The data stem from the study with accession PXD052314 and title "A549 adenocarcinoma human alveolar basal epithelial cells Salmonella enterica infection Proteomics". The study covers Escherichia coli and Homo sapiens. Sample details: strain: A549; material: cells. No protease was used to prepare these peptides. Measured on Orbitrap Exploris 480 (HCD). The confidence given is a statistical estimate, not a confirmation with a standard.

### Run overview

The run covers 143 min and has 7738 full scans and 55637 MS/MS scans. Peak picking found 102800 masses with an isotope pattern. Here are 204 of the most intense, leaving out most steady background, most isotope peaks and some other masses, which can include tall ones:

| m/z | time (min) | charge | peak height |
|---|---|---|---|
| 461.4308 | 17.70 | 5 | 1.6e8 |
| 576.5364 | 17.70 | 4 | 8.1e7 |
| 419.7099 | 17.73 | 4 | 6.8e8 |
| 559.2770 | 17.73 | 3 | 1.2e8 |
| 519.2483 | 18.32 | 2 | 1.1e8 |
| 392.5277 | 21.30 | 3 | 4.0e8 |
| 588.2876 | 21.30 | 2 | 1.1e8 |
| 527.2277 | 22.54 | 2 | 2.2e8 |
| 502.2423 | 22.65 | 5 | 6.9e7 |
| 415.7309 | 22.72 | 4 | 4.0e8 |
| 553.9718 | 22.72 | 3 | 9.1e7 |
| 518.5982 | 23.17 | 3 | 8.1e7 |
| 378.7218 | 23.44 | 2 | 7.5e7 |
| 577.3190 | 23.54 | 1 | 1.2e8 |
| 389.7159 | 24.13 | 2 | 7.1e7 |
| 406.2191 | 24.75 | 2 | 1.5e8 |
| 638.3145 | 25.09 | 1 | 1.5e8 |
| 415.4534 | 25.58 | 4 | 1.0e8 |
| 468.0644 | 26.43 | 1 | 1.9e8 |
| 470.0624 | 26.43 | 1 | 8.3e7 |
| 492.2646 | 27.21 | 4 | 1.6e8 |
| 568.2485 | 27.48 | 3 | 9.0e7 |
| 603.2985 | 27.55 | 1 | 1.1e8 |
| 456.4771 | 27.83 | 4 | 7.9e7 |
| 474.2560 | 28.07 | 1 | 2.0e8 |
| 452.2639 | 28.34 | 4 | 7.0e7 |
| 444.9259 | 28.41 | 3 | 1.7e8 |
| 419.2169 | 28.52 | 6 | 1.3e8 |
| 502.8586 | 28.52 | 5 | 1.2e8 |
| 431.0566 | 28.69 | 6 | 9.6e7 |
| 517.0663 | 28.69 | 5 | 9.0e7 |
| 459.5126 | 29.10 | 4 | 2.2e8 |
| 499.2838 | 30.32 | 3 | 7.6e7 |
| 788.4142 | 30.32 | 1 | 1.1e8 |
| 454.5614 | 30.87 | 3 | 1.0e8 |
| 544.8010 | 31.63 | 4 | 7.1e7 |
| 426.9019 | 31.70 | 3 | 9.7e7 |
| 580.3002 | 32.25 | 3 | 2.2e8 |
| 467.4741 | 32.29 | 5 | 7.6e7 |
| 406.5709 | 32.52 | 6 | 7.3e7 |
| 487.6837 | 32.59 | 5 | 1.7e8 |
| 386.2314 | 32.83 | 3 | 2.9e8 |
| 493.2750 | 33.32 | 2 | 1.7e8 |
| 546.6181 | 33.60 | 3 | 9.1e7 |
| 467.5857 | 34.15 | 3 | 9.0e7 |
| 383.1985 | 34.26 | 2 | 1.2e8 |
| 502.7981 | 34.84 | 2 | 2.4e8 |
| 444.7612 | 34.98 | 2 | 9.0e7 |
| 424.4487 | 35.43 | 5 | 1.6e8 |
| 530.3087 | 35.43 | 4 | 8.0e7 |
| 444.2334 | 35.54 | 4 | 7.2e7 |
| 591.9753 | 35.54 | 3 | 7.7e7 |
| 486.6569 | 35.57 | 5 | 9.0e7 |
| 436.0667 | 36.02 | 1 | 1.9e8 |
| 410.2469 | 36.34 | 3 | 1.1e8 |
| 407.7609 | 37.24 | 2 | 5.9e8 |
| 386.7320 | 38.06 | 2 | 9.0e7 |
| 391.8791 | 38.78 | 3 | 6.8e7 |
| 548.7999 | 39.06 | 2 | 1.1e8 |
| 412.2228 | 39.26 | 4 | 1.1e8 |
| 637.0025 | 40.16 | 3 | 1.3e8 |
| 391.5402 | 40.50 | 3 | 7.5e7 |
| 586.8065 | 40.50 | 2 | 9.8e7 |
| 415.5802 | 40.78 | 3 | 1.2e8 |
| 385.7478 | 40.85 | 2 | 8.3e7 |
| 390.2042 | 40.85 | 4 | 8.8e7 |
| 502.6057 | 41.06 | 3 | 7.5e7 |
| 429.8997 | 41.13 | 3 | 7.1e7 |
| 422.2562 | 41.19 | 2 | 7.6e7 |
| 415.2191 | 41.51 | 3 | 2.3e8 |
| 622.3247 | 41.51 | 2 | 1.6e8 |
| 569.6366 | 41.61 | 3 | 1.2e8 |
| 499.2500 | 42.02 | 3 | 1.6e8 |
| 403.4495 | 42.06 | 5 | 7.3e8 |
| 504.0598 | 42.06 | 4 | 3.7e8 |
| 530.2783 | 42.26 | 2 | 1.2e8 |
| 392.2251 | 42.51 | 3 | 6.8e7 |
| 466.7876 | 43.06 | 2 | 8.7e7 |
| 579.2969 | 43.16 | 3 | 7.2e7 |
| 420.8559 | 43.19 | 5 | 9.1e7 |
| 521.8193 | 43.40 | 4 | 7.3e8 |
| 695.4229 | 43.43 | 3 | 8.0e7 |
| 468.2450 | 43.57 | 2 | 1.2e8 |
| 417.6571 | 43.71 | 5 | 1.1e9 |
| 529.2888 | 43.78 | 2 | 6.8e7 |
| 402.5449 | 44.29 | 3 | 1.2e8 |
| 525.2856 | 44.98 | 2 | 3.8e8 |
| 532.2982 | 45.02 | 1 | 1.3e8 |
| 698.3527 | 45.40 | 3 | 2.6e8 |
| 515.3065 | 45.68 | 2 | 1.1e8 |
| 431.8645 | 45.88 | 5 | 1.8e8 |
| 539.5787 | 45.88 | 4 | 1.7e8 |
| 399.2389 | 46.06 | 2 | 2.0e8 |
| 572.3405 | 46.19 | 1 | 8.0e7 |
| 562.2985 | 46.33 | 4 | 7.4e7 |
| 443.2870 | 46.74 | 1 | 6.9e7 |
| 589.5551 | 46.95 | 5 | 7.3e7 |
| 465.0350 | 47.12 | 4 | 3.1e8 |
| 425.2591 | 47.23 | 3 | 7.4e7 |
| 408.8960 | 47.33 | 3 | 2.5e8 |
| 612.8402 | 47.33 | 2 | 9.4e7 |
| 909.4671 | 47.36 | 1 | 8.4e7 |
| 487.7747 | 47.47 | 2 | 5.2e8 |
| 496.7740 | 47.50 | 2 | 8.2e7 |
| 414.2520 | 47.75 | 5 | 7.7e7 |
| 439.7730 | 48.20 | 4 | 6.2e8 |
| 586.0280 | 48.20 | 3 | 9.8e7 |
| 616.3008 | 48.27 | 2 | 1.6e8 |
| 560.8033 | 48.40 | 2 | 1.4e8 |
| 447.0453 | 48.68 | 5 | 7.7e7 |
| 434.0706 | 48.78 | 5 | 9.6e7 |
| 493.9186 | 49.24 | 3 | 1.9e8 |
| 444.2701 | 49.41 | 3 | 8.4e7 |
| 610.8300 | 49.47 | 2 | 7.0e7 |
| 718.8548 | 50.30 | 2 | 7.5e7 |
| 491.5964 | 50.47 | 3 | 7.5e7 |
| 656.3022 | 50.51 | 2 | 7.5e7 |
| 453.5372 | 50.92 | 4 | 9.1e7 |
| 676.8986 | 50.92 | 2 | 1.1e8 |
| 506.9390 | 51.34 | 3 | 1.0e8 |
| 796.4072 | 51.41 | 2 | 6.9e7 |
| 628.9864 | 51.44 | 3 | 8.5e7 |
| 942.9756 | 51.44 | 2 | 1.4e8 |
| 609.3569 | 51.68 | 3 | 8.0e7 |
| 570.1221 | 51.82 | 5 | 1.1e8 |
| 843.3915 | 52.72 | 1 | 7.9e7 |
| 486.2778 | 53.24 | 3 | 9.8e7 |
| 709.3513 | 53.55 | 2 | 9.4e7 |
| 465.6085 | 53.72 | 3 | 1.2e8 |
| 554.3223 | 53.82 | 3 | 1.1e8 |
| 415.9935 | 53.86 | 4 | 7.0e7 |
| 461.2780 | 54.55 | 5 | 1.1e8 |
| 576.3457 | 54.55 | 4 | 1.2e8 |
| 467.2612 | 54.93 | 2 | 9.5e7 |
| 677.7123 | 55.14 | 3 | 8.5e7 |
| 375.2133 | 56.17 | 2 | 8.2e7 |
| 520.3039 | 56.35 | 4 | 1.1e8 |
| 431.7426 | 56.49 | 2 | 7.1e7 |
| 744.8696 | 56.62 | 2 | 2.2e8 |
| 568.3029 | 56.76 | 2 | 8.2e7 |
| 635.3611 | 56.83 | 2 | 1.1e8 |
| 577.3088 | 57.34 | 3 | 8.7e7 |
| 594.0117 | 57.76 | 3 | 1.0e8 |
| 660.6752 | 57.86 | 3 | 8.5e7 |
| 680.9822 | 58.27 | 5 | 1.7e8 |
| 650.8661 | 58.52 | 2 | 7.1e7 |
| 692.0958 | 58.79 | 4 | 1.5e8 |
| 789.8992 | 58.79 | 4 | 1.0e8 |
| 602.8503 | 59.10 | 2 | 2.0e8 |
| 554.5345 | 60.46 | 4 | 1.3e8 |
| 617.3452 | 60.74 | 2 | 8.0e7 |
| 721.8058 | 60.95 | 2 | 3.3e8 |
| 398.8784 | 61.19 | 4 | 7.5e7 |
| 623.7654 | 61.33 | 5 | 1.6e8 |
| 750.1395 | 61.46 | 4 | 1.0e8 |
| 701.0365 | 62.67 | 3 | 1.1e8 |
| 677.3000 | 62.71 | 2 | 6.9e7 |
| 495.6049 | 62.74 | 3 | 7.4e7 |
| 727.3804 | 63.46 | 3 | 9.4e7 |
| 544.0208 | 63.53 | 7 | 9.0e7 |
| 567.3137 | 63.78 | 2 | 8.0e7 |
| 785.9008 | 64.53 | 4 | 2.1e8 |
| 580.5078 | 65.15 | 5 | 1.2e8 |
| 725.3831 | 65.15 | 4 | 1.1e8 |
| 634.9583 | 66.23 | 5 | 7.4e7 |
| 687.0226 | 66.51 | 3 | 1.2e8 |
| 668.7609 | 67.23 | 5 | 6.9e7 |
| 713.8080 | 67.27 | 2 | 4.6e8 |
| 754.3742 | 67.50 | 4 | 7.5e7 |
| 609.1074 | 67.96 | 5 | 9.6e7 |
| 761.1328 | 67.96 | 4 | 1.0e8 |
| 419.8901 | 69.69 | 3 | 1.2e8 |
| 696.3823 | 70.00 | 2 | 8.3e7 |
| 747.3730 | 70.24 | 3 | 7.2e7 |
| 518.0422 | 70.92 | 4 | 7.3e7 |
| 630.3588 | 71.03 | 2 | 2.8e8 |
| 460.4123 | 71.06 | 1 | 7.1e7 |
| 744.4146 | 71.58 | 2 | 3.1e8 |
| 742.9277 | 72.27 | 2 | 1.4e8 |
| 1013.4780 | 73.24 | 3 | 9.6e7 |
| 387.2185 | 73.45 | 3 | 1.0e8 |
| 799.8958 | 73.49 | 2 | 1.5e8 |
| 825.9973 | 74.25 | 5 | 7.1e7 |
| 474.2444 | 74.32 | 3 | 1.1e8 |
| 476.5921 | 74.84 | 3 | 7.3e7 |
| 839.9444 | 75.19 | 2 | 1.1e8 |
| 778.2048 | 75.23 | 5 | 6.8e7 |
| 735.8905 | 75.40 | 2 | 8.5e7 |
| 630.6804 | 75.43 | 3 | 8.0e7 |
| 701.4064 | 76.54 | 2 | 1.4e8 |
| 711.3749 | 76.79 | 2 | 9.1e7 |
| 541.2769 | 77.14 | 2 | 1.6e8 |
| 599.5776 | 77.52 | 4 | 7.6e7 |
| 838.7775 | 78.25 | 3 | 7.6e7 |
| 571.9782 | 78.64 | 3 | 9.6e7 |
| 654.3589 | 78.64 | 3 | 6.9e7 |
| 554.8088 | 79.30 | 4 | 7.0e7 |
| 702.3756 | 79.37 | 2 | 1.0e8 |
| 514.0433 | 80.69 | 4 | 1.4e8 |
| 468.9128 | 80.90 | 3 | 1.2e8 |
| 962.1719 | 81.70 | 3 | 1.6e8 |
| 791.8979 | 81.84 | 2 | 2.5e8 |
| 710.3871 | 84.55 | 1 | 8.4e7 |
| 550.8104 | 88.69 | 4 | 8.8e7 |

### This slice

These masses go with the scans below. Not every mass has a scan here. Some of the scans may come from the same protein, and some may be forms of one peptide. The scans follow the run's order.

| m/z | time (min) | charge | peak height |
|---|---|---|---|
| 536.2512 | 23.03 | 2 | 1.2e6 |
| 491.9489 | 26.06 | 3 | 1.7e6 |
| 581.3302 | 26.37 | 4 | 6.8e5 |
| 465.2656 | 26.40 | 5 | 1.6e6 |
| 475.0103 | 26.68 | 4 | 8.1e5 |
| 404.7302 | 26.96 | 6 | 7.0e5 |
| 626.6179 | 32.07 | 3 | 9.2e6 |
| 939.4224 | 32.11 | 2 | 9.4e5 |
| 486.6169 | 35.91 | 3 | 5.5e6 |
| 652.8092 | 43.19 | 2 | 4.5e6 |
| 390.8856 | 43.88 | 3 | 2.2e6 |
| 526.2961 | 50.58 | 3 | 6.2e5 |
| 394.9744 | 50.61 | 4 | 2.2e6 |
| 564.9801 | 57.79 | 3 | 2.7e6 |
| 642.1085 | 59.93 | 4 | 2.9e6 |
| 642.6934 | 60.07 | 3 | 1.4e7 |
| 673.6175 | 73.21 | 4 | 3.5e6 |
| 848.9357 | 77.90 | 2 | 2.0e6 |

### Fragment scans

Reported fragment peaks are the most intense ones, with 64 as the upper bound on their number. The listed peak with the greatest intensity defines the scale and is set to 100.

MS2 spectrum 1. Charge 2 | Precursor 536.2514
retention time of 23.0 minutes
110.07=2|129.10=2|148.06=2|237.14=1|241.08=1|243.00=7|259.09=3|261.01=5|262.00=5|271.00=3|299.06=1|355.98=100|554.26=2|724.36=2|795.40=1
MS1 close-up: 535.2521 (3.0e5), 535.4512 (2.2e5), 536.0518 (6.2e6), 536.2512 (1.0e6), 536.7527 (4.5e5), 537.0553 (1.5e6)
Potential peptides:
#1 HVTSEIGAEE - 90%
Ion assignments: 110.07 immonium H | 148.06 y1+ | 237.14 b2+ | 259.09 y2-H2O+ | 554.26 b5+ | 724.36 b7+ | 795.40 b8+

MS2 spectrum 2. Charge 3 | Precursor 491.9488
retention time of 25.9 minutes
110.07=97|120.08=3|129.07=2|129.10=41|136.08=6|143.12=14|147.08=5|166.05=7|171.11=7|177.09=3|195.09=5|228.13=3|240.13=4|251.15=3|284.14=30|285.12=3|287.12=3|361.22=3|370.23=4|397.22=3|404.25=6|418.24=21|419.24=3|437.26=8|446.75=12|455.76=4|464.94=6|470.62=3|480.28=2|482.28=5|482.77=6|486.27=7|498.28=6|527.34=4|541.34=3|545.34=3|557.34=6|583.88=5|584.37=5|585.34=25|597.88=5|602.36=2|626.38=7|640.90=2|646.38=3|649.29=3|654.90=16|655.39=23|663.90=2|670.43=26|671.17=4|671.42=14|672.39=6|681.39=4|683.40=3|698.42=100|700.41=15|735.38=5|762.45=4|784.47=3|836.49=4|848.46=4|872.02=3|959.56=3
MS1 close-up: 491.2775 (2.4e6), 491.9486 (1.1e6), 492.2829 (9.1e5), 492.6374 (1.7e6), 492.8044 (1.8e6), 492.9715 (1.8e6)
Potential peptides:
#1 NRVQKLSRVINM(ox) - 90%
Ion assignments: 166.05 y1+ | 361.22 b6-H2O++ | 370.23 b6++ | 470.62 p-CH4SO+++ | 486.27 p-NH3+++ | 498.28 b4+ | 541.34 b9++ | 597.88 b10++ | 602.36 y10++ | 626.38 b5+ | 646.38 b11-NH3++ | 654.90 b11++ | 735.38 y6+ | 784.47 y7-CH4SO+ | 848.46 y7+
Further peaks fit a co-eluting peptide: RESIVLHGA (2+), giving 147.08 y2+ | 284.14 y3+ | 397.22 y4+ | 585.34 b5+ | 698.42 b6+

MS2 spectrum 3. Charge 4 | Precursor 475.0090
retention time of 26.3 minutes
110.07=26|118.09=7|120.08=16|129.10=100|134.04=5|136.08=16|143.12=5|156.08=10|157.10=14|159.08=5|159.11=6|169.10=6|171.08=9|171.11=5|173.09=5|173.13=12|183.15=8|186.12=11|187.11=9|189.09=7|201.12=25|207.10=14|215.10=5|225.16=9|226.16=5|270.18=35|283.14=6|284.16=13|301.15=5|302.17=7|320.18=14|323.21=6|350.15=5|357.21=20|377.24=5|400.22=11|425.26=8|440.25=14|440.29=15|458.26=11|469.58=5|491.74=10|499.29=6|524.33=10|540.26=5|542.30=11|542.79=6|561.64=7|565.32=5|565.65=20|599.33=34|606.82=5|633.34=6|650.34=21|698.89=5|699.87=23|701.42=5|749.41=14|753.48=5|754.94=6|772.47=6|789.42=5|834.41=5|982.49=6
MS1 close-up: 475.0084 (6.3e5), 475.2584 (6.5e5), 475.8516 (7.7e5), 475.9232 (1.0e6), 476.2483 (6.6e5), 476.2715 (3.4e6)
Potential peptides:
#1 VDGKVVSETNDTKVLRH - 99%
Ion assignments: 110.07 immonium H | 156.08 y1+ | 187.11 a2+ | 215.10 b2+ | 301.15 int. DGK | 377.24 y6++ | 400.22 b4+ | 499.29 b5+ | 524.33 y4+ | 542.30 y9++ | 561.64 y15+++ | 606.82 y10++ | 650.34 y11++ | 699.87 y12++ | 749.41 y13++ | 753.48 y6+

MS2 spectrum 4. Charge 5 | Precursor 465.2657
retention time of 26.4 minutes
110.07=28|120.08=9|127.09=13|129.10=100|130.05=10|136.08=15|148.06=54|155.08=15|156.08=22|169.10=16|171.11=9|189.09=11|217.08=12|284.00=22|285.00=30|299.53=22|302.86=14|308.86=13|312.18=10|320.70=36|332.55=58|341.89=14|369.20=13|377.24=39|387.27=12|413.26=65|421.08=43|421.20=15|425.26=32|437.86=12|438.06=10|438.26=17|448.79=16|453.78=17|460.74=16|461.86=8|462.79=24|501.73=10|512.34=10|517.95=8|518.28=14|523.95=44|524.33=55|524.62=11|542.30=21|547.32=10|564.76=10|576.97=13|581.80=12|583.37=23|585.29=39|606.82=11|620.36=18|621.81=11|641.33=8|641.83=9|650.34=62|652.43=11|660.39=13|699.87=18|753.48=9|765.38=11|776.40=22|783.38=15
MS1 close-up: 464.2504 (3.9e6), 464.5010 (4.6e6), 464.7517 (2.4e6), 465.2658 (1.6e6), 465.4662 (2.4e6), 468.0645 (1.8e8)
Compared with scan 3, this peptide measures about 425.29 Da heavier. The peaks in common include scan 3's y1+, y4+, y6+, y6++, y9++, y10++, y11++ and y12++.
Potential peptides:
#1 RRIVDGKVVSETNDTKVLRH - 99%
Ion assignments: 110.07 immonium H | 156.08 y1+ | 189.09 int. SE-CO | 217.08 int. SE | 308.86 b8+++ | 312.18 y2+ | 320.70 b5++ | 341.89 b9+++ | 377.24 y6++ | 413.26 b7++ | 425.26 y3+ | 453.78 b8-H2O++ | 461.86 p-NH3^5 | 462.79 b8++ | 523.95 b14+++ | 524.33 y4+ | 542.30 y9++ | 606.82 y10++ | 620.36 b11++ | 641.33 y11-H2O++ | 641.83 y11-NH3++ | 650.34 y11++ | 652.43 y5+ | 699.87 y12++ | 753.48 y6+

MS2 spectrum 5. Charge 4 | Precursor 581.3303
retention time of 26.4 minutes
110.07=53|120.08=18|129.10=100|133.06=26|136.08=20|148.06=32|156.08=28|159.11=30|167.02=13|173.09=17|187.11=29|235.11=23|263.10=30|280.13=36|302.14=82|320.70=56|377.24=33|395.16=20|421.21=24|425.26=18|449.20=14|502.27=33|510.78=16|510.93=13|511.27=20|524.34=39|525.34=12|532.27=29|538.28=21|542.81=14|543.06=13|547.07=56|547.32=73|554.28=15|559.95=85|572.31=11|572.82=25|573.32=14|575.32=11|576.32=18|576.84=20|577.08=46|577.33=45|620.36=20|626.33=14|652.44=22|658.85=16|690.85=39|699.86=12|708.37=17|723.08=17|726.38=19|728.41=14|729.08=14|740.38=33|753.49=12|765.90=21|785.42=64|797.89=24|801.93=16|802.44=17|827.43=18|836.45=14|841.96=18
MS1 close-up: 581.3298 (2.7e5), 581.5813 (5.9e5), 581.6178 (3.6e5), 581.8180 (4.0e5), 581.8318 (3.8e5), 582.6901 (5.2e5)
The same neutral mass as scan 4, at another charge and at about the same time. The peaks in common include scan 4's b5++, b11++, y1+, y3+, y6++ and y12++.
Potential peptides:
#1 RRIVDGKVVSETNDTKVLRH - 90%
Ion assignments: 110.07 immonium H | 156.08 y1+ | 320.70 b5++ | 377.24 y6++ | 425.26 y3+ | 576.84 p-H2O++++ | 577.08 p-NH3++++ | 577.33 p-NH3++++ iso1 | 620.36 b11++ | 699.86 y12++ | 723.08 b19+++ | 785.42 b14++ | 827.43 b15-NH3++ | 841.96 y15++

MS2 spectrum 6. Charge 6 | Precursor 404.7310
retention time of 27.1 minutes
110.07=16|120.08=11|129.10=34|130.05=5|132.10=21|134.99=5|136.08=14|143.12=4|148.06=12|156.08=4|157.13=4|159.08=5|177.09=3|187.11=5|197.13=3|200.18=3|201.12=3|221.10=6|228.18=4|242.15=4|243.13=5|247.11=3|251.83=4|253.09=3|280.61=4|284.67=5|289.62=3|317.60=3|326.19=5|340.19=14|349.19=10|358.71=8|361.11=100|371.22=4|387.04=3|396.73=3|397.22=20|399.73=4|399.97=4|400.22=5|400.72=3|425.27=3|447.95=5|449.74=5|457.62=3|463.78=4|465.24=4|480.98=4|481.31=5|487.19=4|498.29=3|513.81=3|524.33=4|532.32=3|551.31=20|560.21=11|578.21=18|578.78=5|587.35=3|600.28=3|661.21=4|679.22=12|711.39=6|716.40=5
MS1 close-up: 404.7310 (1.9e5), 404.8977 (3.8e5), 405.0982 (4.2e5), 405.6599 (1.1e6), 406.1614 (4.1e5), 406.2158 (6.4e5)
Compared with scan 4, this peptide measures about 101.05 Da heavier. The peaks in common include scan 4's y1+, y3+ and y4+. Moved by the same mass, divided by the ion's charge: scan 4's b5++ to 371.22 (b6++ here), b7++ to 463.78 (b8++ here).
Potential peptides:
#1 TRRIVDGKVVSETNDTKVLRH - 90%
Ion assignments: 110.07 immonium H | 156.08 y1+ | 251.83 y6+++ | 371.22 b6++ | 425.27 y3+ | 463.78 b8++ | 524.33 y4+

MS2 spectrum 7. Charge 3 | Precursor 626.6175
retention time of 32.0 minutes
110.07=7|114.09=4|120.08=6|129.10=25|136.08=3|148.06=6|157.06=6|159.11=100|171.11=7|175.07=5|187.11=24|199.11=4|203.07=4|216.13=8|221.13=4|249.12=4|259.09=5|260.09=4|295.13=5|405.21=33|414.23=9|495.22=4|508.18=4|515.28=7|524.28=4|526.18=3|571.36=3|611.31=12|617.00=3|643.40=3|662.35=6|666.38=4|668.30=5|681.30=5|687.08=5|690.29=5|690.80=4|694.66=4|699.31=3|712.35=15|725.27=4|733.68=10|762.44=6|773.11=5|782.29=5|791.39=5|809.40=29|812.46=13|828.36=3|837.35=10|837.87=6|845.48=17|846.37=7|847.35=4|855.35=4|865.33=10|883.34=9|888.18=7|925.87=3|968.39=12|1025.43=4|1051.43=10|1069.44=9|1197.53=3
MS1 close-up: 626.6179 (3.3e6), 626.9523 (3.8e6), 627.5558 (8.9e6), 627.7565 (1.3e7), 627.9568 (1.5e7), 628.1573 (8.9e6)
Potential peptides:
#1 SVEEVHDDGTPTSKTFE - 99%
Ion assignments: 110.07 immonium H | 120.08 immonium F | 148.06 y1+ | 159.11 a2+ | 171.11 int. TP-CO | 187.11 b2+ | 199.11 int. TP | 216.13 int. SK | 221.13 int. TF-CO | 249.12 int. TF | 259.09 int. EE | 295.13 y2+ | 405.21 y7++ | 414.23 int. PTSK | 495.22 int. EEVH | 515.28 int. PTSKT | 611.31 y5+ | 662.35 int. PTSKTF | 712.35 y6+ | 791.39 y7-H2O+ | 809.40 y7+ | 846.37 y15++ | 968.39 b9+ | 1051.43 b10-H2O+ | 1069.44 b10+ | 1197.53 y11+

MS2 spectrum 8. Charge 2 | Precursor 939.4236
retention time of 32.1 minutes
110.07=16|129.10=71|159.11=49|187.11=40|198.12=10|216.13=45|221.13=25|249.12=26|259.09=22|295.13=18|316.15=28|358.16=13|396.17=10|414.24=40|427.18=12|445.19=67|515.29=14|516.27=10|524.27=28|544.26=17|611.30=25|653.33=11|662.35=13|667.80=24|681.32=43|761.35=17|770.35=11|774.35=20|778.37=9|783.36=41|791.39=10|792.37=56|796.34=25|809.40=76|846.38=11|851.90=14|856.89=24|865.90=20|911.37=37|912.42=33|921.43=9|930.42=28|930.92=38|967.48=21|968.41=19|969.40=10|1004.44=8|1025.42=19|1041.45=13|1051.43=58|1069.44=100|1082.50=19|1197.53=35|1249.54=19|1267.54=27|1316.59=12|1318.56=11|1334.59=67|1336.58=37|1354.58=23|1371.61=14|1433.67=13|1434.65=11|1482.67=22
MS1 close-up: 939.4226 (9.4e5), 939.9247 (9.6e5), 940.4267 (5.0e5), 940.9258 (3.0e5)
The same neutral mass as scan 7, at another charge and at about the same time. Shared peaks include that scan's b2+, b10+, y2+, y5+, y7+, y11+ and y15++.
Potential peptides:
#1 SVEEVHDDGTPTSKTFE - 99%
Ion assignments: 110.07 immonium H | 159.11 a2+ | 187.11 b2+ | 198.12 int. SK-H2O | 216.13 int. SK | 221.13 int. TF-CO | 249.12 int. TF | 259.09 int. EE | 295.13 y2+ | 316.15 b3+ | 358.16 int. VEE | 414.24 int. PTSK | 427.18 b4-H2O+ | 445.19 b4+ | 524.27 y4+ | 544.26 b5+ | 611.30 y5+ | 653.33 a6+ | 662.35 int. PTSKTF | 667.80 y12++ | 681.32 b6+ | 783.36 b15-H2O++ | 791.39 y7-H2O+ | 792.37 b15++ | 796.34 b7+ | 809.40 y7+ | 846.38 y15++ | 856.89 b16-H2O++ | 865.90 b16++ | 911.37 b8+ | 930.42 p-H2O++ | 930.92 p-NH3++ | 967.48 y9+ | 1041.45 a10+ | 1051.43 b10-H2O+ | 1069.44 b10+ | 1082.50 y10+ | 1197.53 y11+ | 1249.54 b12-H2O+ | 1267.54 b12+ | 1316.59 y12-H2O+ | 1334.59 y12+ | 1336.58 b13-H2O+ | 1354.58 b13+ | 1433.67 y13+ | 1482.67 b14+

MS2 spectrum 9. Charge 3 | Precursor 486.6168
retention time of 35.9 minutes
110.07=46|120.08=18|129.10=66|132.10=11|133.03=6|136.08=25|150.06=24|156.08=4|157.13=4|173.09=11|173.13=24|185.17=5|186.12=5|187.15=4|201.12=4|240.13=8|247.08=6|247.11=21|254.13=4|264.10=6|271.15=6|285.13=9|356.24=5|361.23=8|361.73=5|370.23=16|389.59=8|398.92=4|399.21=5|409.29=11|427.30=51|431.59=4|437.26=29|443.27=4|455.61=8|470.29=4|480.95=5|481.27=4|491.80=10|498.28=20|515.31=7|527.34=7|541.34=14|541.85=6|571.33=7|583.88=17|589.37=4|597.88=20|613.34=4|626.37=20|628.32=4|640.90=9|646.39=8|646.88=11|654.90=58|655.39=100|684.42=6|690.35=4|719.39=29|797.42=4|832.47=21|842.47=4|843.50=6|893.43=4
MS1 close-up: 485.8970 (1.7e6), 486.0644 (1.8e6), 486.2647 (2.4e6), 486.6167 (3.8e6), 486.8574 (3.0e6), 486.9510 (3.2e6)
Relative to scan 2, the neutral mass is about 16.00 Da lighter. The peaks in common include scan 2's b4+, b5+, b6++, b9++, b10++ and b11++. Shifted by that mass: scan 2's y1+ to 150.06, y6+ to 719.39, y7+ to 832.47.
Potential peptides:
#1 NRVQKLSRVINM - 99%
Ion assignments: 150.06 y1+ | 247.08 y2-NH3+ | 254.13 b2-NH3+ | 264.10 y2+ | 271.15 b2+ | 361.23 b6-H2O++ | 370.23 b6++ | 470.29 a4+ | 480.95 p-NH3+++ | 491.80 b8++ | 498.28 b4+ | 541.34 b9++ | 597.88 b10++ | 626.37 b5+ | 646.39 b11-NH3++ | 654.90 b11++ | 719.39 y6+ | 832.47 y7+

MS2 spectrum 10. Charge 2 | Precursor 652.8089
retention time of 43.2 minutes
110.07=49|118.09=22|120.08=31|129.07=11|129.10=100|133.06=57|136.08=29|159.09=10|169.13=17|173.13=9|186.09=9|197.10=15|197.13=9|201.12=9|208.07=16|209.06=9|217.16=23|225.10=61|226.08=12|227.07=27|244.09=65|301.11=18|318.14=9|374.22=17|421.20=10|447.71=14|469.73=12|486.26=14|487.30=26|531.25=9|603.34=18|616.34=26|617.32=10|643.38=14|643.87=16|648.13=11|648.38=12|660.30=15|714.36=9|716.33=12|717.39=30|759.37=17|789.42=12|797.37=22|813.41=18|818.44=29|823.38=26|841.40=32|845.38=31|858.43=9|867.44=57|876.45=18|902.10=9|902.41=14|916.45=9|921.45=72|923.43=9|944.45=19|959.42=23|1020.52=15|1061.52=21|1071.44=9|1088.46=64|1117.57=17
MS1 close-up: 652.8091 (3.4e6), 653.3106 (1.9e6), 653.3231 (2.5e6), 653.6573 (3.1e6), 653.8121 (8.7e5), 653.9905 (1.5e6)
Potential peptides: no reliable match
Some peaks fit a peptide that may have been co-isolated: SHPRDFTPVCTTELGRAA (3+), giving 225.10 b2+ | 374.22 y4+ | 487.30 y5+ | 616.34 y6+ | 717.39 y7+ | 818.44 y8+ | 841.40 b7+ | 921.45 y9+ | 1020.52 y10+ | 1117.57 y11+

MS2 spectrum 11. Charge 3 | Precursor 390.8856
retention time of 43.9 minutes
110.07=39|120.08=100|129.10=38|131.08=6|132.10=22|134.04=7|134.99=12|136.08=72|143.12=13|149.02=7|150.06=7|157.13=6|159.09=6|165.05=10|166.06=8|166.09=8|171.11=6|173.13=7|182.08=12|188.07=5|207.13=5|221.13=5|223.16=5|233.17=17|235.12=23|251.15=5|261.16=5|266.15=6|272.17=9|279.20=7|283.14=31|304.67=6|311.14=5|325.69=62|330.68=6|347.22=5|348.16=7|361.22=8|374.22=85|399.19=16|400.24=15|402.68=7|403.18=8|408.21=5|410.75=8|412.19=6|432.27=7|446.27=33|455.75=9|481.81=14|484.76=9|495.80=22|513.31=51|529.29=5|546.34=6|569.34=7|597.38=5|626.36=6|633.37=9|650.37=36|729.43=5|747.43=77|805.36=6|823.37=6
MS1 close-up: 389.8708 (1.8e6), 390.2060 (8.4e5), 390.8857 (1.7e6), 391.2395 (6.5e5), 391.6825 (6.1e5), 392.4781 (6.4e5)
Potential peptides:
#1 IFYPHLQPR - 99%
Ion assignments: 110.07 immonium H | 120.08 immonium F | 136.08 immonium Y | 223.16 int. HL-CO | 233.17 a2+ | 235.12 int. PH | 251.15 int. HL | 261.16 b2+ | 272.17 y2+ | 283.14 int. FY-CO | 311.14 int. FY | 325.69 y5++ | 374.22 y6++ | 455.75 y7++ | 513.31 y4+ | 529.29 y8++ | 650.37 y5+ | 747.43 y6+

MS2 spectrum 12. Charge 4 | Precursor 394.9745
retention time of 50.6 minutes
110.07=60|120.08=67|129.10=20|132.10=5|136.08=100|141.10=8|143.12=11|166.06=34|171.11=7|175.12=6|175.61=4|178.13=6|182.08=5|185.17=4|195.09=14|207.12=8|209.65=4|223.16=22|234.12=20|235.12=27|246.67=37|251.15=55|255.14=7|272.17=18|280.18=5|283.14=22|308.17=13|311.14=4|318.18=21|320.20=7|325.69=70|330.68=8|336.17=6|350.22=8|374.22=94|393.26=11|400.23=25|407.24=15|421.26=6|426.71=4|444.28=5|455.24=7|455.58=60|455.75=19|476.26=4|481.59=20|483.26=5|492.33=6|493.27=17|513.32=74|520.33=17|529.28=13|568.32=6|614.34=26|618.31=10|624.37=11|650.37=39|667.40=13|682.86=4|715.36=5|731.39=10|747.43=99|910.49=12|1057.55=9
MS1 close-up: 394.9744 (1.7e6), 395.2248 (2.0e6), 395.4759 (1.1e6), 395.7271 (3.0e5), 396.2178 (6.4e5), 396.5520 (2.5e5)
Compared with scan 11, this peptide measures about 406.23 Da heavier. The peaks in common include that scan's y2+, y4+, y5+, y5++, y6+, y6++, y7++ and y8++. Shifted by that mass: scan 11's b2+ to 667.40 (b6+ here).
Potential peptides:
#1 VLHGIFYPHLQPR - 99%
Ion assignments: 110.07 immonium H | 120.08 immonium F | 136.08 immonium Y | 143.12 int. GI-CO | 171.11 int. GI | 175.12 y1+ | 175.61 b3++ | 185.17 a2+ | 195.09 int. HG | 207.12 int. PH-CO | 223.16 int. LH-CO | 235.12 int. PH | 251.15 int. LH | 255.14 y2-NH3+ | 272.17 y2+ | 283.14 int. FY-CO | 308.17 int. LHG | 311.14 int. FY | 318.18 int. GIF | 325.69 y5++ | 350.22 b3+ | 374.22 y6++ | 400.23 y3+ | 407.24 b4+ | 421.26 int. LHGI | 455.24 int. HGIF | 455.58 y11+++ | 455.75 y7++ | 476.26 int. PHLQ | 492.33 a5+ | 493.27 y12+++ | 513.32 y4+ | 520.33 b5+ | 529.28 y8++ | 614.34 y10++ | 650.37 y5+ | 667.40 b6+ | 682.86 y11++ | 747.43 y6+ | 910.49 y7+

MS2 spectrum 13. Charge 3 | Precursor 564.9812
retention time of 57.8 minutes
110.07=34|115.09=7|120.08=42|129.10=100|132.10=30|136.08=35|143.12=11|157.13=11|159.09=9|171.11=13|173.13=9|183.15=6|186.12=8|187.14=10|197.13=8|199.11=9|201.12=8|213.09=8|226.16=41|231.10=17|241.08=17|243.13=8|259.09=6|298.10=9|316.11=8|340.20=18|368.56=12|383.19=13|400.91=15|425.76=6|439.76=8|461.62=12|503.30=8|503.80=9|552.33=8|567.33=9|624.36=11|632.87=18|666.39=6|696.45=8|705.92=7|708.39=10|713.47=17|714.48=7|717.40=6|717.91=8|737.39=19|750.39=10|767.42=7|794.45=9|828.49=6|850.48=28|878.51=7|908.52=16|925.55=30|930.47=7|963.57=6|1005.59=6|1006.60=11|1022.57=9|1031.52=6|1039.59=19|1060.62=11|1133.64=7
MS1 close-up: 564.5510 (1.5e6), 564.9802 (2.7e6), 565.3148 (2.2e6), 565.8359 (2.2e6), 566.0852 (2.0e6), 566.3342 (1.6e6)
Potential peptides:
#1 EEGLPKNPDLRIAQL - 99%
Ion assignments: 132.10 y1+ | 231.10 a2+ | 241.08 b2-H2O+ | 243.13 y2-NH3+ | 259.09 b2+ | 298.10 b3-H2O+ | 316.11 b3+ | 340.20 int. PKN | 624.36 y11-NH3++ | 632.87 y11++ | 666.39 int. PDLRIA | 708.39 b13-H2O++ | 713.47 y6+ | 750.39 b7-H2O+ | 828.49 y7+ | 908.52 y8-NH3+ | 925.55 y8+ | 1022.57 y9-NH3+ | 1039.59 y9+

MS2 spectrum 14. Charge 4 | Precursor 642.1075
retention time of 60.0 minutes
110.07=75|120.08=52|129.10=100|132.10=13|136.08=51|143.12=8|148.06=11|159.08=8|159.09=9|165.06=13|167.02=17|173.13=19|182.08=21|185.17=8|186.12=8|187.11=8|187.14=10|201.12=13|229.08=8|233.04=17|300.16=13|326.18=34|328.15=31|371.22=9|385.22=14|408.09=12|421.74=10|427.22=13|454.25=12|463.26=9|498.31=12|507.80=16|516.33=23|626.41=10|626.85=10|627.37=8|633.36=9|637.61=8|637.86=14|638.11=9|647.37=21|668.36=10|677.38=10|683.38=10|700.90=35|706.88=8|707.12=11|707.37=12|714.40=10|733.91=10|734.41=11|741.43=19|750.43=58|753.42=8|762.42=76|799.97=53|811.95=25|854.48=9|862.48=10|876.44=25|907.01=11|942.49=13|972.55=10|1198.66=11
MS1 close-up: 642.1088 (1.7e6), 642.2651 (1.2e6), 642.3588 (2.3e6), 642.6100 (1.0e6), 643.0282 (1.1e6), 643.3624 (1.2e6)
Potential peptides:
#1 LRDIKDTTVGTLSQRITNQVHGL - 99%
Ion assignments: 110.07 immonium H | 132.10 y1+ | 326.18 y3+ | 371.22 b6++ | 385.22 b3+ | 421.74 b7++ | 463.26 b8-H2O++ | 498.31 b4+ | 626.85 y11++ | 637.61 p-H2O++++ | 637.86 p-NH3++++ | 638.11 p-NH3++++ iso1 | 683.38 y12++ | 700.90 b13++ | 714.40 b19+++ | 733.91 y13++ | 734.41 y13++ iso1 | 741.43 b6+ | 753.42 y14-H2O++ | 762.42 y14++ | 811.95 y15++ | 862.48 y16++

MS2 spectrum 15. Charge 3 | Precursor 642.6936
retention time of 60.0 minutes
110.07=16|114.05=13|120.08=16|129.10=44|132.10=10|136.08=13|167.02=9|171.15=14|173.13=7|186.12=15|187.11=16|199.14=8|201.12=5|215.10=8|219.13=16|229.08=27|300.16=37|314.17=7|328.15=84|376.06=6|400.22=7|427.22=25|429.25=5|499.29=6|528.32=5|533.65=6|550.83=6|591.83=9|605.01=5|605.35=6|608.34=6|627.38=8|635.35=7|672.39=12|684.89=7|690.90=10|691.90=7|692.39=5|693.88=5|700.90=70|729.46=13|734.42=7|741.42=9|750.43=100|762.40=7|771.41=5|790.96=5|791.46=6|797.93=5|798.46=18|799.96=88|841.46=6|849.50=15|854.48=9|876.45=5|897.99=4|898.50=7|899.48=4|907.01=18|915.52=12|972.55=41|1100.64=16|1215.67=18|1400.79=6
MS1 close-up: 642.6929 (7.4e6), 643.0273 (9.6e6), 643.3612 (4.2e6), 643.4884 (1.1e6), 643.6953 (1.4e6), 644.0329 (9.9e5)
Potential peptides:
#1 (ac)-ADVVVGKDKGGEQRLISL - 99%
Ion assignments: 114.05 b1+ | 132.10 y1+ | 171.15 int. VV-CO | 186.12 int. GK | 187.11 int. DV-CO | 199.14 int. VV | 201.12 y2-H2O+ | 215.10 int. DV | 219.13 y2+ | 229.08 b2+ | 300.16 a3+ | 314.17 int. DVV | 328.15 b3+ | 400.22 int. VGKD | 427.22 b4+ | 429.25 int. GKDK | 533.65 y15+++ | 550.83 y10++ | 608.34 y11++ | 672.39 y12++ | 691.90 y13-H2O++ | 692.39 y13-NH3++ | 700.90 y13++ | 729.46 y6+ | 741.42 y14-H2O++ | 750.43 y14++ | 790.96 y15-H2O++ | 791.46 y15-NH3++ | 797.93 b15++ | 799.96 y15++ | 849.50 y16++ | 854.48 b16++ | 897.99 b17++ | 898.50 y8-NH3+ | 907.01 y17++ | 915.52 y8+ | 972.55 y9+ | 1100.64 y10+ | 1215.67 y11+ | 1400.79 y13+

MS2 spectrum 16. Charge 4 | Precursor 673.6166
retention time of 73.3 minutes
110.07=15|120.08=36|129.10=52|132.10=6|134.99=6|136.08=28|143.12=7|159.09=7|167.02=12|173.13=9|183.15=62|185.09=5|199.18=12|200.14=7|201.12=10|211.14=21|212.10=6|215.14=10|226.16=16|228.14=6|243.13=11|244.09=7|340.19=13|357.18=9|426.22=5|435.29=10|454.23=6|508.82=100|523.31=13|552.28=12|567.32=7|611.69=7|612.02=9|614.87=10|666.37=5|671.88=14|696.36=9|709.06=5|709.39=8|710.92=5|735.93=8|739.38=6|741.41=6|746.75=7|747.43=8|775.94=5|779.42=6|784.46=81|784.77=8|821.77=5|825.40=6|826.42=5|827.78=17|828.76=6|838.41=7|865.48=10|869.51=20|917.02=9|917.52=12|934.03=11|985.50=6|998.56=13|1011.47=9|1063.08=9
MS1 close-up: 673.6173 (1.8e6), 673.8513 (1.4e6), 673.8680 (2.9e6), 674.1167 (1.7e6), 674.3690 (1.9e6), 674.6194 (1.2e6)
Potential peptides:
#1 PLENLEEEGLPKNPDLRIAQLRF - 99%
Ion assignments: 120.08 immonium F | 183.15 a2+ | 200.14 int. NL-CO | 211.14 b2+ | 212.10 int. NP | 215.14 int. LE-CO | 226.16 int. PK | 228.14 int. NL | 243.13 int. LE | 244.09 int. EN | 340.19 b3+ | 357.18 int. LEN | 454.23 b4+ | 508.82 y8++ | 523.31 y13+++ | 552.28 int. PKNPD | 567.32 b5+ | 614.87 y10++ | 671.88 y11++ | 696.36 b6+ | 709.06 y18+++ | 709.39 y18+++ iso1 | 735.93 y12++ | 746.75 y19+++ | 775.94 y13-NH3++ | 784.46 y13++ | 784.77 y20+++ | 825.40 b7+ | 827.78 y21+++ | 838.41 b15++ | 865.48 y22+++ | 869.51 y15++ | 934.03 y16++ | 998.56 y17++ | 1011.47 b9+ | 1063.08 y18++

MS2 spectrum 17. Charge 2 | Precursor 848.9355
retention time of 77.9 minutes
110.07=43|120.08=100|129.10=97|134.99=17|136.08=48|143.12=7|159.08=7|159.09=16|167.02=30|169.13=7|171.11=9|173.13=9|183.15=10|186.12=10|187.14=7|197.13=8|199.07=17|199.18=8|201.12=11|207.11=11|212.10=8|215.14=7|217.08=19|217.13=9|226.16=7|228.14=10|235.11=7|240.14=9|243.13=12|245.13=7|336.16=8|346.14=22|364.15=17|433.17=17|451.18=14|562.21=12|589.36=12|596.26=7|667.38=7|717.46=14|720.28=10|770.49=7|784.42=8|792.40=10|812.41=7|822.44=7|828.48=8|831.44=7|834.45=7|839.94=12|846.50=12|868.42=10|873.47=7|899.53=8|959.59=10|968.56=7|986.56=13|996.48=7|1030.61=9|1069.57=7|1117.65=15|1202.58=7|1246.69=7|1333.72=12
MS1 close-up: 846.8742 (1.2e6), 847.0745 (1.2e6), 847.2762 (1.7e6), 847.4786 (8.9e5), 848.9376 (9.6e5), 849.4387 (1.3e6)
Potential peptides:
#1 (ac)-SSFSESALEKKLSEL - 99%
Ion assignments: 120.08 immonium F | 159.08 int. SA | 173.13 int. LS-CO | 199.07 b2-H2O+ | 201.12 int. LS | 207.11 int. SF-CO | 217.08 b2+ | 235.11 int. SF | 243.13 y2-H2O+ | 336.16 a3+ | 346.14 b3-H2O+ | 364.15 b3+ | 433.17 b4-H2O+ | 451.18 b4+ | 562.21 b5-H2O+ | 589.36 y5+ | 717.46 y6+ | 720.28 b7-H2O+ | 784.42 y14++ | 828.48 y7-H2O+ | 839.94 p-H2O++ | 846.50 y7+ | 959.59 y8+ | 1030.61 y9+ | 1117.65 y10+ | 1246.69 y11+ | 1333.72 y12+

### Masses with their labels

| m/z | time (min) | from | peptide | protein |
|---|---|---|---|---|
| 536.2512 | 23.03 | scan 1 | HVTSEIGAEE | PSMD7 |
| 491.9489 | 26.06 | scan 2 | NRVQKLSRVINM(ox) | PSMD6 |
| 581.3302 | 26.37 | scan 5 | RRIVDGKVVSETNDTKVLRH | KRT18 (or a close relative) |
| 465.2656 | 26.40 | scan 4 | RRIVDGKVVSETNDTKVLRH | KRT18 (or a close relative) |
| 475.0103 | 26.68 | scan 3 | VDGKVVSETNDTKVLRH | KRT18 (or a close relative) |
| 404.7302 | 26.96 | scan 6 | TRRIVDGKVVSETNDTKVLRH | KRT18 (or a close relative) |
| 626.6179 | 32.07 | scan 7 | SVEEVHDDGTPTSKTFE | PSMD7 |
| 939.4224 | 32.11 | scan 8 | SVEEVHDDGTPTSKTFE | PSMD7 |
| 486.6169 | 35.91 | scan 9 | NRVQKLSRVINM | PSMD6 |
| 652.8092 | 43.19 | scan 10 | no label | - |
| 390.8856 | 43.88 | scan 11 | IFYPHLQPR | SNX24 |
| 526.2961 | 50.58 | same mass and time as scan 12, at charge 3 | VLHGIFYPHLQPR | SNX24 |
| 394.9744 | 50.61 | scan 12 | VLHGIFYPHLQPR | SNX24 |
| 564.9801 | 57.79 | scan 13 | EEGLPKNPDLRIAQL | PSMD6 |
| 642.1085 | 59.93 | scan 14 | LRDIKDTTVGTLSQRITNQVHGL | PSMD7 |
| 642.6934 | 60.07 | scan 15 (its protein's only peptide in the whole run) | (ac)-ADVVVGKDKGGEQRLISL | CHRAC1 (rests on one peptide) |
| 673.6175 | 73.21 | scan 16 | PLENLEEEGLPKNPDLRIAQLRF | PSMD6 |
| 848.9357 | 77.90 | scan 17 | (ac)-SSFSESALEKKLSEL | RPRD1B |

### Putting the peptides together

- Scans 1, 7, 8 and 14: 3 peptides of 26S proteasome non-ATPase regulatory subunit 7 (PSMD7, P51665). These scans cover residues 140-166 and 176-198 of its 324 residues.
- Scans 2, 9, 13 and 16: 3 peptides of 26S proteasome non-ATPase regulatory subunit 6 (PSMD6, Q15008). These scans cover residues 2-24 and 378-389 of its 389 residues.
- Scans 3, 4, 5 and 6: 3 peptides of Keratin, type I cytoskeletal 18 (KRT18, P05783). These scans cover residues 410-430 of its 430 residues.
- Scans 11 and 12: 2 peptides of Sorting nexin-24 (SNX24, Q9Y343). These scans cover residues 157-169 of its 169 residues.